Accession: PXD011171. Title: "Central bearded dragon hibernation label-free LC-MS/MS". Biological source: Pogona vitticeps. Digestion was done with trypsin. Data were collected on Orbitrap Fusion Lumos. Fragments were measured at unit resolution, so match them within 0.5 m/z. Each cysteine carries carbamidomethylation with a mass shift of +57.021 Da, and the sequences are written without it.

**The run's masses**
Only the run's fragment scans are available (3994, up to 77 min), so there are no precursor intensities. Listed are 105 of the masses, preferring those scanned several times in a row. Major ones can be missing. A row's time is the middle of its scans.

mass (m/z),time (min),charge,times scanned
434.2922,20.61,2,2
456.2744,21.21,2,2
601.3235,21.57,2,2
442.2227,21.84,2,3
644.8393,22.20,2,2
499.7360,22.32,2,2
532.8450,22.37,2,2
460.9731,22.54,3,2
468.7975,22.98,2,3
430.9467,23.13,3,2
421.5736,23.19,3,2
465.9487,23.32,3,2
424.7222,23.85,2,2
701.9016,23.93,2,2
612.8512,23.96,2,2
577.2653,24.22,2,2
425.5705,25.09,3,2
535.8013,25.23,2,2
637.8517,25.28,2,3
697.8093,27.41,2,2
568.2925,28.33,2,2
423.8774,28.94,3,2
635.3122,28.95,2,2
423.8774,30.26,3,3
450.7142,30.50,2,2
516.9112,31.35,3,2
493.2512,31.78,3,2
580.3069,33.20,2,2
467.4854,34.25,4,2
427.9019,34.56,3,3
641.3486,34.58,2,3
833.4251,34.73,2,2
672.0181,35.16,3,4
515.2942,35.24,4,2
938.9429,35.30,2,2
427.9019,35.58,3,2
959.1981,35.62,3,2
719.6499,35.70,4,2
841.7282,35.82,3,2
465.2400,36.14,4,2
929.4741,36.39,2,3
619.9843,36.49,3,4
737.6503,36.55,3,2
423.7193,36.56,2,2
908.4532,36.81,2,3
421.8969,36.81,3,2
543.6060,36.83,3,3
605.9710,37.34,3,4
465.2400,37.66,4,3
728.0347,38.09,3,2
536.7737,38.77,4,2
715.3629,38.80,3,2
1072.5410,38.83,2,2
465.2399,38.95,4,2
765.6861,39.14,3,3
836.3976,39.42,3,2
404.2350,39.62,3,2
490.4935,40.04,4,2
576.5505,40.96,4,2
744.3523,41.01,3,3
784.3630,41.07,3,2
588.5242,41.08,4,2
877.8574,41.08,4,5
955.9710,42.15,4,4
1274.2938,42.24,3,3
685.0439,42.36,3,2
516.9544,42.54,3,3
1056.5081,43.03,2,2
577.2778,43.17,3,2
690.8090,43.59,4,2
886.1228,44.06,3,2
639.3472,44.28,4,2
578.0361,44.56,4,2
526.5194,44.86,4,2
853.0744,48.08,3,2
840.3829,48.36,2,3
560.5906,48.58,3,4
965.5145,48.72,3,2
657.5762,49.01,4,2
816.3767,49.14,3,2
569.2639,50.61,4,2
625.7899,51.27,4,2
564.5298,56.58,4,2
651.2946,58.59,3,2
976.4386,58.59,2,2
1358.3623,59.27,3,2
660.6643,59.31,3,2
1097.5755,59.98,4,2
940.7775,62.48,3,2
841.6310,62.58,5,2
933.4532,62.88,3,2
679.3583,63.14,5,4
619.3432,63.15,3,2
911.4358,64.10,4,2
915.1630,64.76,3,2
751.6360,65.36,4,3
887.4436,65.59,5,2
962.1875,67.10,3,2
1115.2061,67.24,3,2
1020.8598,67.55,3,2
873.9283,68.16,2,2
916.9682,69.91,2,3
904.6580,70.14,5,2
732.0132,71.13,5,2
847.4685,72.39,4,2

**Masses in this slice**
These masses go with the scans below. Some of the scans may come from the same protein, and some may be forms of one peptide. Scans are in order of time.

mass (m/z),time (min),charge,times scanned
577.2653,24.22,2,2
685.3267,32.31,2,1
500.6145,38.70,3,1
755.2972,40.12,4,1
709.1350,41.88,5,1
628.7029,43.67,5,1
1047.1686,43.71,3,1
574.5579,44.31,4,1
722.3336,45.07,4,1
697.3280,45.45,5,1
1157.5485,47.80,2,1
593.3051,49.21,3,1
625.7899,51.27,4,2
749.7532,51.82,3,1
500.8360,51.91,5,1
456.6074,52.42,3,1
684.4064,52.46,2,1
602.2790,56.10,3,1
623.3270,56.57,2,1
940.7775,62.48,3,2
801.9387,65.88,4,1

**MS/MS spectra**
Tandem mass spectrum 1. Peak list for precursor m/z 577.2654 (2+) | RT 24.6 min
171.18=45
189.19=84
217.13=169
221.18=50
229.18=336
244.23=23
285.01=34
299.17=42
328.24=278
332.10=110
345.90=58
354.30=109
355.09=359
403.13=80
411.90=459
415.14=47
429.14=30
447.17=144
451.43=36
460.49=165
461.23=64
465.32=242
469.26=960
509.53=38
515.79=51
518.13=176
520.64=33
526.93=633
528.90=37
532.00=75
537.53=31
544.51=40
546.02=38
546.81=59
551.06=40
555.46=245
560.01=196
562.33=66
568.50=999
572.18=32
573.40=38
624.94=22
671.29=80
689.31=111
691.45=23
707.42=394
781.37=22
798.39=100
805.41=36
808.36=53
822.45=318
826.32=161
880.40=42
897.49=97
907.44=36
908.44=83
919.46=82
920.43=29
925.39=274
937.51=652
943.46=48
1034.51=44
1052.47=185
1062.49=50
What each peak is: none made
Match: no reliable match

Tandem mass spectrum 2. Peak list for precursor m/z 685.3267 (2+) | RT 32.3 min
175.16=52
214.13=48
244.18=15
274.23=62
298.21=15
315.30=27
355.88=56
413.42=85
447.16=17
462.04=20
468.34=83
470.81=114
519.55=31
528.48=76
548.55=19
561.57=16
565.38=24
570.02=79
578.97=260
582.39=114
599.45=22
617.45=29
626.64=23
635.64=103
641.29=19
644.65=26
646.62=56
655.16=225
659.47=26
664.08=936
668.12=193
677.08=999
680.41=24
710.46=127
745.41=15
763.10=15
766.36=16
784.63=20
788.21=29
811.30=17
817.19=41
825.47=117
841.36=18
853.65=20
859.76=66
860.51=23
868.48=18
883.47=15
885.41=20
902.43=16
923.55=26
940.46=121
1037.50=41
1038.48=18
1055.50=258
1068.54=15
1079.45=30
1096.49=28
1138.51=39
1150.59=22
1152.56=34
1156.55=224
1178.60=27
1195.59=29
What each peak is: none made
Match: none found

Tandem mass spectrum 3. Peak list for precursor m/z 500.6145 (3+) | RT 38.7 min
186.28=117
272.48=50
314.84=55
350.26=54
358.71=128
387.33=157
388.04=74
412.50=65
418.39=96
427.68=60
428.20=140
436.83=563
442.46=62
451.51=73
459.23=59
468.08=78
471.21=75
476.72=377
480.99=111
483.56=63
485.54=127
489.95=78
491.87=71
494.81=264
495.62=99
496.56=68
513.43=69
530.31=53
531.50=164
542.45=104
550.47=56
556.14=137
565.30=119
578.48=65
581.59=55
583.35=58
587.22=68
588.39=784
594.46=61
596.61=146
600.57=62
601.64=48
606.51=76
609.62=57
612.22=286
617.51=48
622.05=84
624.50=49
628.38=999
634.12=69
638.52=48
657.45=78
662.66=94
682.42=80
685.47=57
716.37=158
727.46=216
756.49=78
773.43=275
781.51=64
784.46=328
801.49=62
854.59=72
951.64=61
What each peak is:
418.39 y3
531.50 y4
588.39 y5
716.37 y6
358.71 y6++
773.43 y7
387.33 y7++
436.83 y8++
565.30 y11++
622.05 y12++
186.28 b3++
442.46 b4
513.43 b5
628.38 b6
727.46 b7
784.46 b8
476.72 b10-H2O++ or b10-NH3++
485.54 b10++ or y9-H2O++
Match: TRLAADVGKGLNER (near certain)

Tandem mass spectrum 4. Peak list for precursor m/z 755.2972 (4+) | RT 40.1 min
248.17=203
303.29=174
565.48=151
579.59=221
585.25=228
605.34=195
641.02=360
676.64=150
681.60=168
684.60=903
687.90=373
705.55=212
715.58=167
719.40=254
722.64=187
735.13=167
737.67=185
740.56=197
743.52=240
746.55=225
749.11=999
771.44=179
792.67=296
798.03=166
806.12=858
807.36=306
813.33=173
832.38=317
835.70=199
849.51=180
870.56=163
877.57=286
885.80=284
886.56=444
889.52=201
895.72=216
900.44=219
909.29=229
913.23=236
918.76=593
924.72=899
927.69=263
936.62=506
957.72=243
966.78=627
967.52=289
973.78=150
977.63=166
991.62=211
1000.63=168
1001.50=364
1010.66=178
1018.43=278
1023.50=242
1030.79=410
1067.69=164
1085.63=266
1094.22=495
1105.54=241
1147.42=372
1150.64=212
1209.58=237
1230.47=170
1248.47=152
What each peak is:
303.29 y3
967.52 y8
1209.58 y10
605.34 y10++
641.02 y11++
684.60 y12++
749.11 y13++
806.12 y14++
885.80 y15++
936.62 y16++
1094.22 y18++
1150.64 y19++
813.33 y20+++
895.72 y22+++
924.72 y23+++
248.17 b2
719.40 b6
832.38 b7
1018.43 b8
1147.42 b9
1248.47 b10
1230.47 b10-H2O
Match: SCSSCHLWETCNESANQCTCKDAGR (near certain)

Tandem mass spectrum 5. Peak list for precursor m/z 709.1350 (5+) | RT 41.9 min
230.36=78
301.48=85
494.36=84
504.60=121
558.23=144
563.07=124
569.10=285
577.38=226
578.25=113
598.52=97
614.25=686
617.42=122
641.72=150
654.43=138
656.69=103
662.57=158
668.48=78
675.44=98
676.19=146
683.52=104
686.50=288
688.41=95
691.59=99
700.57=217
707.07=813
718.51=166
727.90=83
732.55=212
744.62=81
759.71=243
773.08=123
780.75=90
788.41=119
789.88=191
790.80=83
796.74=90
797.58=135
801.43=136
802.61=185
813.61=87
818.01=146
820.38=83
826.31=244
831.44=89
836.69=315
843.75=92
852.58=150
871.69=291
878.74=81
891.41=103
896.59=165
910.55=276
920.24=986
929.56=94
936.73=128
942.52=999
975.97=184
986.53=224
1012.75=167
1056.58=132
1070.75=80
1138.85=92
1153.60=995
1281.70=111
What each peak is:
301.48 y3
662.57 y6
896.59 y8
1056.58 y9
1153.60 y10
577.38 y10++
1281.70 y11
641.72 y11++
871.69 y14++
920.24 y15++
656.69 y16+++
1012.75 y17++
1138.85 y19++
942.52 y25+++
617.42 b5
718.51 b6
929.56 b9
788.41 b15++
852.58 b16++
759.71 y19+++ or b14++
Match: CNKTLTPGGHAEHDGKPYCHKPCYATLFGPK (near certain)

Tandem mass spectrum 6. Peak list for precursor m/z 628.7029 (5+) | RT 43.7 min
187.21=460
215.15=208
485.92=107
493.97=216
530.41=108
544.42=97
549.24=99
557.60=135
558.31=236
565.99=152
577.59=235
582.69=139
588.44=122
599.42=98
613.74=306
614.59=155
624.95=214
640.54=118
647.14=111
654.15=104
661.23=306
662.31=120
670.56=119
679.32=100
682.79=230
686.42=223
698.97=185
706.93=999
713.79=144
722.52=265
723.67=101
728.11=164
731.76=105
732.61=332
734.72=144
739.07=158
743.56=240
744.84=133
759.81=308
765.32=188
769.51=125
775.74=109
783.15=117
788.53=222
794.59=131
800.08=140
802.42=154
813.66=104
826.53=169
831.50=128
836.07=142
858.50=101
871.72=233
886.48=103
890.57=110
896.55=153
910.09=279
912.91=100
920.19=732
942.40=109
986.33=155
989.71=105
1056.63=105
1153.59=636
Against scan 5, this peptide measures about 402.16 Da lighter. The peaks in common include scan 5's y8, y9, y10, y15++ and y25+++. Moved by the same mass: that scan's b5 to 215.15 (b2 here).
What each peak is:
896.55 y8
1056.63 y9
1153.59 y10
920.19 y15++
613.74 y15+++
759.81 y19+++
910.09 y24+++
942.40 y25+++
215.15 b2
187.21 a2
871.72 y14++ or y22+++
Match: TLTPGGHAEHDGKPYCHKPCYATLFGPK (near certain)

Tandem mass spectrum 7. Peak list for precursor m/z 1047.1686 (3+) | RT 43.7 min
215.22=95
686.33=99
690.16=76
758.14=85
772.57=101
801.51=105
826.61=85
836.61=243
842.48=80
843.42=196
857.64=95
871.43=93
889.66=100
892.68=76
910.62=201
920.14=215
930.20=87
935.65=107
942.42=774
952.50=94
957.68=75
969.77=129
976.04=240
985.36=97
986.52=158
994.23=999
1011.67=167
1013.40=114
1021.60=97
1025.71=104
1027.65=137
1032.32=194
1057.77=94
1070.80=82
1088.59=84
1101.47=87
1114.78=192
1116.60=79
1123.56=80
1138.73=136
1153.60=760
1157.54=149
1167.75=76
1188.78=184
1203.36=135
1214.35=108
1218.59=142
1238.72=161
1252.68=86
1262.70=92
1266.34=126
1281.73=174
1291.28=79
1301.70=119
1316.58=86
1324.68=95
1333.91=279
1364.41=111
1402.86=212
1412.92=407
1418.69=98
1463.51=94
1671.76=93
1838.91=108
The same neutral mass as scan 6, in a different charge state and at about the same time. Recurring here: scan 6's b2, y10, y15++ and y25+++.
What each peak is:
1153.60 y10
1281.73 y11
1418.69 y12
871.43 y14++
1838.91 y15
920.14 y15++
1138.73 y19++
1203.36 y20++
1238.72 y21++
1364.41 y24++
1412.92 y25++
942.42 y25+++
1463.51 y26++
976.04 y26+++
215.22 b2
1116.60 b11
1301.70 b13
930.20 b17++
994.23 b18++
772.57 b15-H2O++
1088.59 a11
Match: TLTPGGHAEHDGKPYCHKPCYATLFGPK (very likely)

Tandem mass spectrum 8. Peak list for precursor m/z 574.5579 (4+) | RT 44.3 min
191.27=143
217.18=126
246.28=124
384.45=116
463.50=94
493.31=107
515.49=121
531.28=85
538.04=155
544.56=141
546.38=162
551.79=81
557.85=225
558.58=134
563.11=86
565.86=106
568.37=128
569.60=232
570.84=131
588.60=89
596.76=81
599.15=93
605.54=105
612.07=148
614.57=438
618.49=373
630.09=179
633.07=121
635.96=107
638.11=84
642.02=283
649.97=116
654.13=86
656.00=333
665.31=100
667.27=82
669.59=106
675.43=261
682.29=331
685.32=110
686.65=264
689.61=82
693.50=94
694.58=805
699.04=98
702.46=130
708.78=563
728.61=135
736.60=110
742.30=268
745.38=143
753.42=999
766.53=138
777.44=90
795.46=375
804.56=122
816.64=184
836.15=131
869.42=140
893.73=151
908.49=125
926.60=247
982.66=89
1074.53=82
What each peak is:
246.28 y2
614.57 y11++
694.58 y12++
463.50 y12+++
836.15 y15++
893.73 y16++
708.78 y19+++
682.29 b7
795.46 b8
908.49 b9
656.00 b12++
777.44 b8-H2O
557.85 y10++ or y15+++
Match: ATVTHDGILCLEAPRTGKEVK (near certain)

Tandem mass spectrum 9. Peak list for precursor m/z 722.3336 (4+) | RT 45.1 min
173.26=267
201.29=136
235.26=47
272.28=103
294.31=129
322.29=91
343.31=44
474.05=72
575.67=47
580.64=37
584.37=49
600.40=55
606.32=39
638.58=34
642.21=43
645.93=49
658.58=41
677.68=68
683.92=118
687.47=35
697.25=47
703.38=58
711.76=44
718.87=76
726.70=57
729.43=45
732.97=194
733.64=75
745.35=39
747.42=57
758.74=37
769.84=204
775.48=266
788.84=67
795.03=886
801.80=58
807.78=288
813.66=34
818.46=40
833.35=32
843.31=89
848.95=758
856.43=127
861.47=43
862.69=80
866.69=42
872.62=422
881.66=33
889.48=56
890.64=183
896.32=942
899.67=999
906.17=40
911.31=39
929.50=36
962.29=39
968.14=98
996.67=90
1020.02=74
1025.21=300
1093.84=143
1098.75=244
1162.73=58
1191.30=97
What each peak is:
606.32 y5
703.38 y6
899.67 y16++
968.14 y17++
996.67 y18++
1025.21 y19++
683.92 y19+++
1098.75 y20++
732.97 y20+++
1162.73 y21++
775.48 y21+++
1191.30 y22++
848.95 y23+++
872.62 y24+++
896.32 y25+++
201.29 b2
272.28 b3
343.31 b4
173.26 a2
890.64 y16-H2O++ or y25-NH3+++
Match: TVAAYGQFGGHPCSGSSFESRPCVATR (near certain)

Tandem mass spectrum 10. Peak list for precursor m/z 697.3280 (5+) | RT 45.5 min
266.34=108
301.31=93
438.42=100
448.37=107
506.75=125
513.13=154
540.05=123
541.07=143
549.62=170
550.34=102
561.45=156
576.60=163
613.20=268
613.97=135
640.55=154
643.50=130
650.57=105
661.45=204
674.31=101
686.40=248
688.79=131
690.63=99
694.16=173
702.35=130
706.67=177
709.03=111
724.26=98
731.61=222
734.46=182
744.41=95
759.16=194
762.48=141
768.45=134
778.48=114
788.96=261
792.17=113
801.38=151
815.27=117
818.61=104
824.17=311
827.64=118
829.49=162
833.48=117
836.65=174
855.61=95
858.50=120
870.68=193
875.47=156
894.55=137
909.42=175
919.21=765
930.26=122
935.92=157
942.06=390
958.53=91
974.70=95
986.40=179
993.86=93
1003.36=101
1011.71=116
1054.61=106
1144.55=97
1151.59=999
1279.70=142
What each peak is:
301.31 y3
448.37 y4
561.45 y5
894.55 y8
1054.61 y9
1151.59 y10
1279.70 y11
640.55 y11++
709.03 y12++
870.68 y14++
919.21 y15++
1011.71 y17++
909.42 y24+++
661.45 b6
541.07 b11++
824.17 b16++
643.50 b6-H2O
731.61 y7 or b14++
694.16 prec-H2O^5
Match: CGKTLTPGGHAEHDGQPYCHKPCYGILFGPK (near certain)

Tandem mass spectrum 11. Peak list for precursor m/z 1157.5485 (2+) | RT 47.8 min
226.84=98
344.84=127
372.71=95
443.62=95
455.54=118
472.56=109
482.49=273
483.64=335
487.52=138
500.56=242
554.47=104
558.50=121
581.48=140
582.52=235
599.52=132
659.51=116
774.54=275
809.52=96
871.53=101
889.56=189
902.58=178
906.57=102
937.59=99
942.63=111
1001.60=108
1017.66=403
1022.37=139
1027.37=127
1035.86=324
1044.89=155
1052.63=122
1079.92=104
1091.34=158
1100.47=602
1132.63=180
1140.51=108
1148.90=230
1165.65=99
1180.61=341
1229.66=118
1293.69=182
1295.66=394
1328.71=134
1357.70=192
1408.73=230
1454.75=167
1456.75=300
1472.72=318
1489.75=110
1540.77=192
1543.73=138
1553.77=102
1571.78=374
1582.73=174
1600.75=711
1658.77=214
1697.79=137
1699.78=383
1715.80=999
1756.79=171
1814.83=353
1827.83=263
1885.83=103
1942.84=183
What each peak is:
487.52 y4
558.50 y5
774.54 y7
1017.66 y9
1132.63 y10
1295.66 y11
1408.73 y12
1571.78 y13
1658.77 y14
1715.80 y15
1814.83 y16
1885.83 y17
1942.84 y18
1079.92 y20++
599.52 b7
906.57 b10
1540.77 b15
1756.79 b17
1827.83 b18
1100.47 b21++
871.53 y8-H2O
1553.77 y13-H2O
1697.79 y15-H2O
482.49 b6-H2O
581.48 b7-H2O
582.52 b7-NH3
1001.60 b11-H2O
1165.65 b12-NH3
889.56 y8 or b10-NH3
1148.90 prec-H2O++
Match: GVNTGAVGSYIYDKDSEAKDQP (near certain)

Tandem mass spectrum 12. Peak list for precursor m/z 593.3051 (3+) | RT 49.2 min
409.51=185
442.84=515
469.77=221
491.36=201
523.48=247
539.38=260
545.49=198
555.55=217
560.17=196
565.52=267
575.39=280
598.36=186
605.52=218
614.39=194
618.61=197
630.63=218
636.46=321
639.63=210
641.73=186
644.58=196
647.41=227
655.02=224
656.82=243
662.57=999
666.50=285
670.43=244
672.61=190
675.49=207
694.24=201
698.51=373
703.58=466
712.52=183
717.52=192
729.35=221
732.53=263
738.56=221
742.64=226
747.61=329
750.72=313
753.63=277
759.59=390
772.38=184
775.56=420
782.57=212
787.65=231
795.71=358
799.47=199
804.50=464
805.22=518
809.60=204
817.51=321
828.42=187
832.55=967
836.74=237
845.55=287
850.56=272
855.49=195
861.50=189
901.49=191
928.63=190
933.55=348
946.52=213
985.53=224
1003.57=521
What each peak is:
491.36 y4
662.57 y6
775.56 y7
832.55 y8
933.55 y9
747.61 y13++
804.50 y14++
698.51 b6
845.55 b7
946.52 b8
1003.57 b9
644.58 b12++
670.43 a6
Match: GLNERQFTGLGNCIAK (near certain)

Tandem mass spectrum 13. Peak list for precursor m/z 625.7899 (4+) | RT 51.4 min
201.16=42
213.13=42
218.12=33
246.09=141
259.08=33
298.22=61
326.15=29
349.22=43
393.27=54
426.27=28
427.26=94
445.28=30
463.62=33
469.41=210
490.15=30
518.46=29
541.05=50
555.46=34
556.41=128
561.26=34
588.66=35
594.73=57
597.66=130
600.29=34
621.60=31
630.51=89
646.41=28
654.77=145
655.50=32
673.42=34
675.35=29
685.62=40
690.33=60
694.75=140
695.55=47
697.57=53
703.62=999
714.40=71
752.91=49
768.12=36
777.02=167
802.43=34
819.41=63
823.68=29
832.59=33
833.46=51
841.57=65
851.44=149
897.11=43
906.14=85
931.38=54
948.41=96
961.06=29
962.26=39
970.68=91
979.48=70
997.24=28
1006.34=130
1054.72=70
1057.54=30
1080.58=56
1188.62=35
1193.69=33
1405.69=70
What each peak is:
349.22 y3
600.29 y5
714.40 y6
851.44 y7
426.27 y7++
979.48 y8
1080.58 y9
1193.69 y10
597.66 y10++
1405.69 y12
703.62 y12++
777.02 y13++
841.57 y14++
906.14 y15++
970.68 y16++
1006.34 y17++
1054.72 y18++
246.09 b2
393.27 b3
561.26 b5
690.33 b6
819.41 b7
948.41 b8
201.16 y2-NH3
833.46 y7-H2O
802.43 b7-NH3
931.38 b8-NH3
469.41 y12+++ or y4-NH3
694.75 y12-H2O++ or y12-NH3++
Match: MNFPAEEEFPDLTKHNNHMAK (near certain)

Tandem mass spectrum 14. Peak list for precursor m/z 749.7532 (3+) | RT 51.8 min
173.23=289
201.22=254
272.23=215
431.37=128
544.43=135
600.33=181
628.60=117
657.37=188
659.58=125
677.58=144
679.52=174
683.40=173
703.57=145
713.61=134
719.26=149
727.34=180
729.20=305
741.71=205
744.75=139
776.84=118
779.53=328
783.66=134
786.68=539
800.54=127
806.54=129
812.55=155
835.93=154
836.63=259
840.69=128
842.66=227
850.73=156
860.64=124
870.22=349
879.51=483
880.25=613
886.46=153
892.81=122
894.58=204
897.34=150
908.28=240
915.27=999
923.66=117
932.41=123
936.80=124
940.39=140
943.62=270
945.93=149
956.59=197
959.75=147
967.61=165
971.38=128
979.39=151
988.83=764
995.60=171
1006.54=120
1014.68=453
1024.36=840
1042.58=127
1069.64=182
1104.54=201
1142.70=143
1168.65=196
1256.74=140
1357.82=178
What each peak is:
431.37 y4
657.37 y6
842.66 y8
943.62 y9
1014.68 y10
1142.70 y11
1256.74 y12
1357.82 y13
679.52 y13++
729.20 y14++
786.68 y15++
835.93 y16++
879.51 y17++
915.27 y18++
988.83 y19++
659.58 y19+++
1024.36 y20++
683.40 y20+++
201.22 b2
272.23 b3
703.57 b14++
173.23 a2
544.43 y5 or b11-H2O++
Match: SLAFASVDVTNKATGKLIAQGR (near certain)

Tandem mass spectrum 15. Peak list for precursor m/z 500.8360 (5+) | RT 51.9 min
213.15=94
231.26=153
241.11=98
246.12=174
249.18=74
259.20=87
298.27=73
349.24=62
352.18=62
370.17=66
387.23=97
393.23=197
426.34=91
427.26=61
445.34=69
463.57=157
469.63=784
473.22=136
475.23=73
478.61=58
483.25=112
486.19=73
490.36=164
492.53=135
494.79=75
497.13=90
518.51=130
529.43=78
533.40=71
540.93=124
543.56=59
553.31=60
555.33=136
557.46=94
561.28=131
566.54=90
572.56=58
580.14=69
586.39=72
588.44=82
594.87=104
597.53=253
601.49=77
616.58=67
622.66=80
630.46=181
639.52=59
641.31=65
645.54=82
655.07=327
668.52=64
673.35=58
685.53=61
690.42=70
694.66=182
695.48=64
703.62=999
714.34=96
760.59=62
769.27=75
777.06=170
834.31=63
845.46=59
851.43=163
Same neutral mass as scan 13, at another charge. Recurring here: scan 13's b6, y3, y6, y7, y7++, y10++, y12++ and y13++.
What each peak is:
349.24 y3
486.19 y4
714.34 y6
851.43 y7
426.34 y7++
540.93 y9++
597.53 y10++
655.07 y11++
703.62 y12++
469.63 y12+++
777.06 y13++
518.51 y13+++
246.12 b2
393.23 b3
561.28 b5
690.42 b6
473.22 b4-NH3
673.35 b6-NH3
490.36 y8++ or b4
Match: MNFPAEEEFPDLTKHNNHMAK (near certain)

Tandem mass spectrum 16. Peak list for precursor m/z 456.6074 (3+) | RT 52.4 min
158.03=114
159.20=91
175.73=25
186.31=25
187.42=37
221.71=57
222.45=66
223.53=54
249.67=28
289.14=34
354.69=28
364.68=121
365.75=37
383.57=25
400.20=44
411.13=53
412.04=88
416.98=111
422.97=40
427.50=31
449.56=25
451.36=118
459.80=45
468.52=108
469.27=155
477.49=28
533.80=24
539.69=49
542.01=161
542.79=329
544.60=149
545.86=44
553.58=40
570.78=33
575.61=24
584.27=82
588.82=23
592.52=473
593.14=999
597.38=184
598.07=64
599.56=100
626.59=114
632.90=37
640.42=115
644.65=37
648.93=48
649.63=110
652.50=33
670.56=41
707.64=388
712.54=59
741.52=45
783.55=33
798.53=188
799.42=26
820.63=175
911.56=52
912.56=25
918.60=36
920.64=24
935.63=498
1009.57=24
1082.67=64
What each peak is:
544.60 y4
707.64 y5
820.63 y6
935.63 y7
468.52 y7++
1082.67 y8
542.01 y8++
592.52 y9++
648.93 y10++
597.38 b10++
918.60 y7-NH3
Match: ALTFDIYKKLR (near certain)

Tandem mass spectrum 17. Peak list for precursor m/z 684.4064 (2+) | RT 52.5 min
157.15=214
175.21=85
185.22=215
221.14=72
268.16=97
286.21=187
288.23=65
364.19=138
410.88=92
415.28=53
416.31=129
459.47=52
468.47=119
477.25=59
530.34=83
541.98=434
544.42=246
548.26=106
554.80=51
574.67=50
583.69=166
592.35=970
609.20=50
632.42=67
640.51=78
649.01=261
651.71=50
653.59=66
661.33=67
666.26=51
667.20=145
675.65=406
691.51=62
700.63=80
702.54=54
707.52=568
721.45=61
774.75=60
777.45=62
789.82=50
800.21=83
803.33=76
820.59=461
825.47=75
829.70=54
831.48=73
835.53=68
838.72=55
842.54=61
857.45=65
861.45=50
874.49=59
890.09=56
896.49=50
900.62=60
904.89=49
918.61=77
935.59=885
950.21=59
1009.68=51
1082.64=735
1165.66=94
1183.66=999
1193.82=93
Same neutral mass as scan 16, in a different charge state and at about the same time. Recurring here: that scan's y5, y6, y7, y7++, y8, y8++, y9++ and y10++.
What each peak is:
175.21 y1
288.23 y2
416.31 y3
544.42 y4
707.52 y5
820.59 y6
410.88 y6++
935.59 y7
468.47 y7++
1082.64 y8
541.98 y8++
1183.66 y9
592.35 y9++
649.01 y10++
185.22 b2
286.21 b3
548.26 b5
661.33 b6
1193.82 b10
918.61 y7-NH3
1165.66 y9-H2O
268.16 b3-H2O
415.28 b4-H2O
530.34 b5-H2O
157.15 a2 or y1-H2O
675.65 prec-H2O++
Match: ALTFDIYKKLR (near certain)

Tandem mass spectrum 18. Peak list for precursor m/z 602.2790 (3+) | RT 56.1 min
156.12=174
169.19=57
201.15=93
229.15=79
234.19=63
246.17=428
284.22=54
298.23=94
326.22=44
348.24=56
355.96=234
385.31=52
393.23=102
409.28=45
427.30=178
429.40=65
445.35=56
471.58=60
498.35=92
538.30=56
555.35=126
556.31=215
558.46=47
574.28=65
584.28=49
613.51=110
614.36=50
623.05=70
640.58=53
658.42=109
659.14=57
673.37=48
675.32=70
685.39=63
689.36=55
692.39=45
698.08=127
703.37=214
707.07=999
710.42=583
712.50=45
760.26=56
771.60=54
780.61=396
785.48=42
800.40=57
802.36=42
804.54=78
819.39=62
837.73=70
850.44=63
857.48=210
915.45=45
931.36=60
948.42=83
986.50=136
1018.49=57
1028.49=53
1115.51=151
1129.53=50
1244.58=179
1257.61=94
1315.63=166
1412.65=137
Compared with scan 13, the neutral mass is about 695.32 Da lighter. Shared peaks include that scan's b2, b3, b7 and b8. Moved by the same mass: that scan's y7 to 156.12 (y1 here), y8 to 284.22 (y2 here), y9 to 385.31 (y3 here), y10 to 498.35 (y4 here), y12 to 710.42 (y6 here).
What each peak is:
156.12 y1
284.22 y2
385.31 y3
498.35 y4
613.51 y5
710.42 y6
355.96 y6++
857.48 y7
429.40 y7++
986.50 y8
1115.51 y9
558.46 y9++
1244.58 y10
623.05 y10++
1315.63 y11
658.42 y11++
1412.65 y12
707.07 y12++
780.61 y13++
837.73 y14++
246.17 b2
393.23 b3
819.39 b7
948.42 b8
692.39 y6-H2O
698.08 y12-H2O++
771.60 y13-H2O++
229.15 b2-NH3
673.37 b6-NH3
802.36 b7-NH3
931.36 b8-NH3
614.36 y5 13C
Match: MNFPAEEEFPDLTKH (near certain)

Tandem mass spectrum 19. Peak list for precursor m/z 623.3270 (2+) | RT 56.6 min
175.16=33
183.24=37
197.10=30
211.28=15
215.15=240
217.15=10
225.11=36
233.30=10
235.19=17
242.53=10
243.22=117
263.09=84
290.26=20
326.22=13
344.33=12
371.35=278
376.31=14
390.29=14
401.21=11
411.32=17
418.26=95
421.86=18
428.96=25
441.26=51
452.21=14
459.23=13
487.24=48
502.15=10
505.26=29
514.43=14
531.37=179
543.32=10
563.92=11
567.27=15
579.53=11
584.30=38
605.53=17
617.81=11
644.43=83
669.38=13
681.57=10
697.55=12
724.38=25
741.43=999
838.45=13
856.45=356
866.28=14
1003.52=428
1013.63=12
What each peak is:
175.16 y1
290.26 y2
418.26 y3
531.37 y4
644.43 y5
741.43 y6
371.35 y6++
856.45 y7
428.96 y7++
1003.52 y8
243.22 b2
505.26 b4
724.38 y6-NH3
225.11 b2-H2O
487.24 b4-H2O
584.30 b5-H2O
215.15 a2
Match: ELFDPIIQDR (near certain)

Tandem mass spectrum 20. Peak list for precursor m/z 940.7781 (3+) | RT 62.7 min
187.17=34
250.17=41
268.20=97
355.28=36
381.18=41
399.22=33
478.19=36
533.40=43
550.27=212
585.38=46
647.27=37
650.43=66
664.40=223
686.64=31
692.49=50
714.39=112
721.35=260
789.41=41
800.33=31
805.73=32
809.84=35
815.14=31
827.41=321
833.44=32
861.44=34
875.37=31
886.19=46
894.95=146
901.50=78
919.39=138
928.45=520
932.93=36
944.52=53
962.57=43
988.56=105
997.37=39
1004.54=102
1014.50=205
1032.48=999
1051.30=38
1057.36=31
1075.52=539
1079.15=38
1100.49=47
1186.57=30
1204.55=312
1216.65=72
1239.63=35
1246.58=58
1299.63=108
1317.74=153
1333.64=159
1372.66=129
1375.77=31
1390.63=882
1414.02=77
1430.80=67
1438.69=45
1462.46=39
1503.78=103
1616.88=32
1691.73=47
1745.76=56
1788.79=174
What each peak is:
550.27 y4
664.40 y5
827.41 y6
928.45 y7
1075.52 y8
1204.55 y9
1333.64 y10
1390.63 y11
1503.78 y12
1691.73 y14
1788.79 y15
894.95 y15++
478.19 b4
268.20 b5++
721.35 b7
919.39 b9
1032.48 b10
1216.65 b12
1317.74 b13
1430.80 b14
1616.88 b16
1745.76 b17
1079.15 b20++
647.27 y5-NH3
1186.57 y9-H2O
1372.66 y11-H2O
901.50 b9-H2O
1014.50 b10-H2O
1299.63 b13-H2O
650.43 b13-H2O++
988.56 b19-H2O++
1004.54 a10
Match: AKYDGGEPTIPSTIGEEFTYNPFMR (near certain)

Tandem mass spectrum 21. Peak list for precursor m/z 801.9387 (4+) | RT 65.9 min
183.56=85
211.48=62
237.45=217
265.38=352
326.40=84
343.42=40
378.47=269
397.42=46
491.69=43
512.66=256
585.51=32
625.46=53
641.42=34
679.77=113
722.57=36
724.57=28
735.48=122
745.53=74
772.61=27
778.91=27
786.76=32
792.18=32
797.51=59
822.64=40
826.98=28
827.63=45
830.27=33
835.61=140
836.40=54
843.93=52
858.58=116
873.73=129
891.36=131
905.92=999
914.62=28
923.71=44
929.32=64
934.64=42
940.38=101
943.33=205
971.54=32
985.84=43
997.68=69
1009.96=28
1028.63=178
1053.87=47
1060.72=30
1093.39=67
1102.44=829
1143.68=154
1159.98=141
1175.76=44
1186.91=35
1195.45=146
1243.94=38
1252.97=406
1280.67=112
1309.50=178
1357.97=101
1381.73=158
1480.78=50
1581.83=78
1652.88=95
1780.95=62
What each peak is:
343.42 y3
585.51 y5
745.53 y6
858.58 y7
971.54 y8
1028.63 y9
1143.68 y10
1280.67 y11
1381.73 y12
1480.78 y13
1581.83 y14
1652.88 y15
826.98 y15++
1780.95 y16
891.36 y16++
940.38 y17++
1053.87 y19++
1102.44 y20++
735.48 y20+++
1159.98 y21++
1195.45 y22++
1252.97 y23++
835.61 y23+++
1309.50 y24++
1357.97 y25++
905.92 y25+++
943.33 y26+++
265.38 b2
378.47 b3
1093.39 y20-H2O++
Match: TYILPLDADPLLVKATVTHDGILCLEAPR (near certain)

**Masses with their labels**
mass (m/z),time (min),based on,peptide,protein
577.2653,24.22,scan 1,not assigned,-
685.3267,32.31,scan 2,not assigned,-
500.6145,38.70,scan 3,TRLAADVGKGLNER,SLC25A4
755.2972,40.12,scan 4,SCSSCHLWETCNESANQCTCKDAGR,Complement component C7 (A0ABM5FU20)
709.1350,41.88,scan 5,CNKTLTPGGHAEHDGKPYCHKPCYATLFGPK,Cysteine-rich protein 2 (A0A6J0V8W7)
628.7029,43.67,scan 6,TLTPGGHAEHDGKPYCHKPCYATLFGPK,Cysteine-rich protein 2 (A0A6J0V8W7)
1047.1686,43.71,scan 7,TLTPGGHAEHDGKPYCHKPCYATLFGPK,Cysteine-rich protein 2 (A0A6J0V8W7)
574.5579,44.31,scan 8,ATVTHDGILCLEAPRTGKEVK,HSPB2
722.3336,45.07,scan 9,TVAAYGQFGGHPCSGSSFESRPCVATR,Complement component C7 (A0ABM5FU20)
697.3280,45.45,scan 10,CGKTLTPGGHAEHDGQPYCHKPCYGILFGPK,Cysteine-rich protein 2 (A0A6J0V8W7)
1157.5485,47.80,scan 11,GVNTGAVGSYIYDKDSEAKDQP,Cysteine-rich protein 2 (A0A6J0V8W7)
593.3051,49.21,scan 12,GLNERQFTGLGNCIAK,SLC25A4
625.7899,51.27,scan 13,MNFPAEEEFPDLTKHNNHMAK,CKM
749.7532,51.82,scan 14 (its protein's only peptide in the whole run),SLAFASVDVTNKATGKLIAQGR,ACOT13 (rests on one peptide)
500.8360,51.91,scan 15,MNFPAEEEFPDLTKHNNHMAK,CKM
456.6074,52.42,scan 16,ALTFDIYKKLR,CKM
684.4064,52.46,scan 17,ALTFDIYKKLR,CKM
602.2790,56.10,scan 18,MNFPAEEEFPDLTKH,CKM
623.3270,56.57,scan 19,ELFDPIIQDR,CKM
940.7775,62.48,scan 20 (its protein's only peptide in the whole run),AKYDGGEPTIPSTIGEEFTYNPFMR,HAGH (rests on one peptide)
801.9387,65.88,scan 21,TYILPLDADPLLVKATVTHDGILCLEAPR,HSPB2

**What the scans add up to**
- Scans 3 and 12: 2 peptides of ADP/ATP translocase (SLC25A4, A0A6J0UGC9). These scans cover residues 139-163 of its 298 residues.
- Scans 4 and 9: 2 peptides of Complement component C7 (C7, A0ABM5FU20). These scans cover residues 51-77 and 766-790 of its 840 residues.
- Scans 5, 6, 7, 10 and 11: 4 peptides of Cysteine-rich protein 2 (LOC110089733, A0A6J0V8W7). These scans cover residues 35-65 and 155-207 of its 207 residues.
- Scans 8 and 21: 2 peptides of Heat shock protein beta-2 isoform X2 (HSPB2, A0ABM5EQF8). These scans cover residues 127-161 of its 187 residues.
- Scans 13, 15, 16, 17, 18 and 19: 4 peptides of Creatine kinase M-type (CKM, A0A6J0T6F6). These scans cover residues 12-43 and 87-96 of its 381 residues.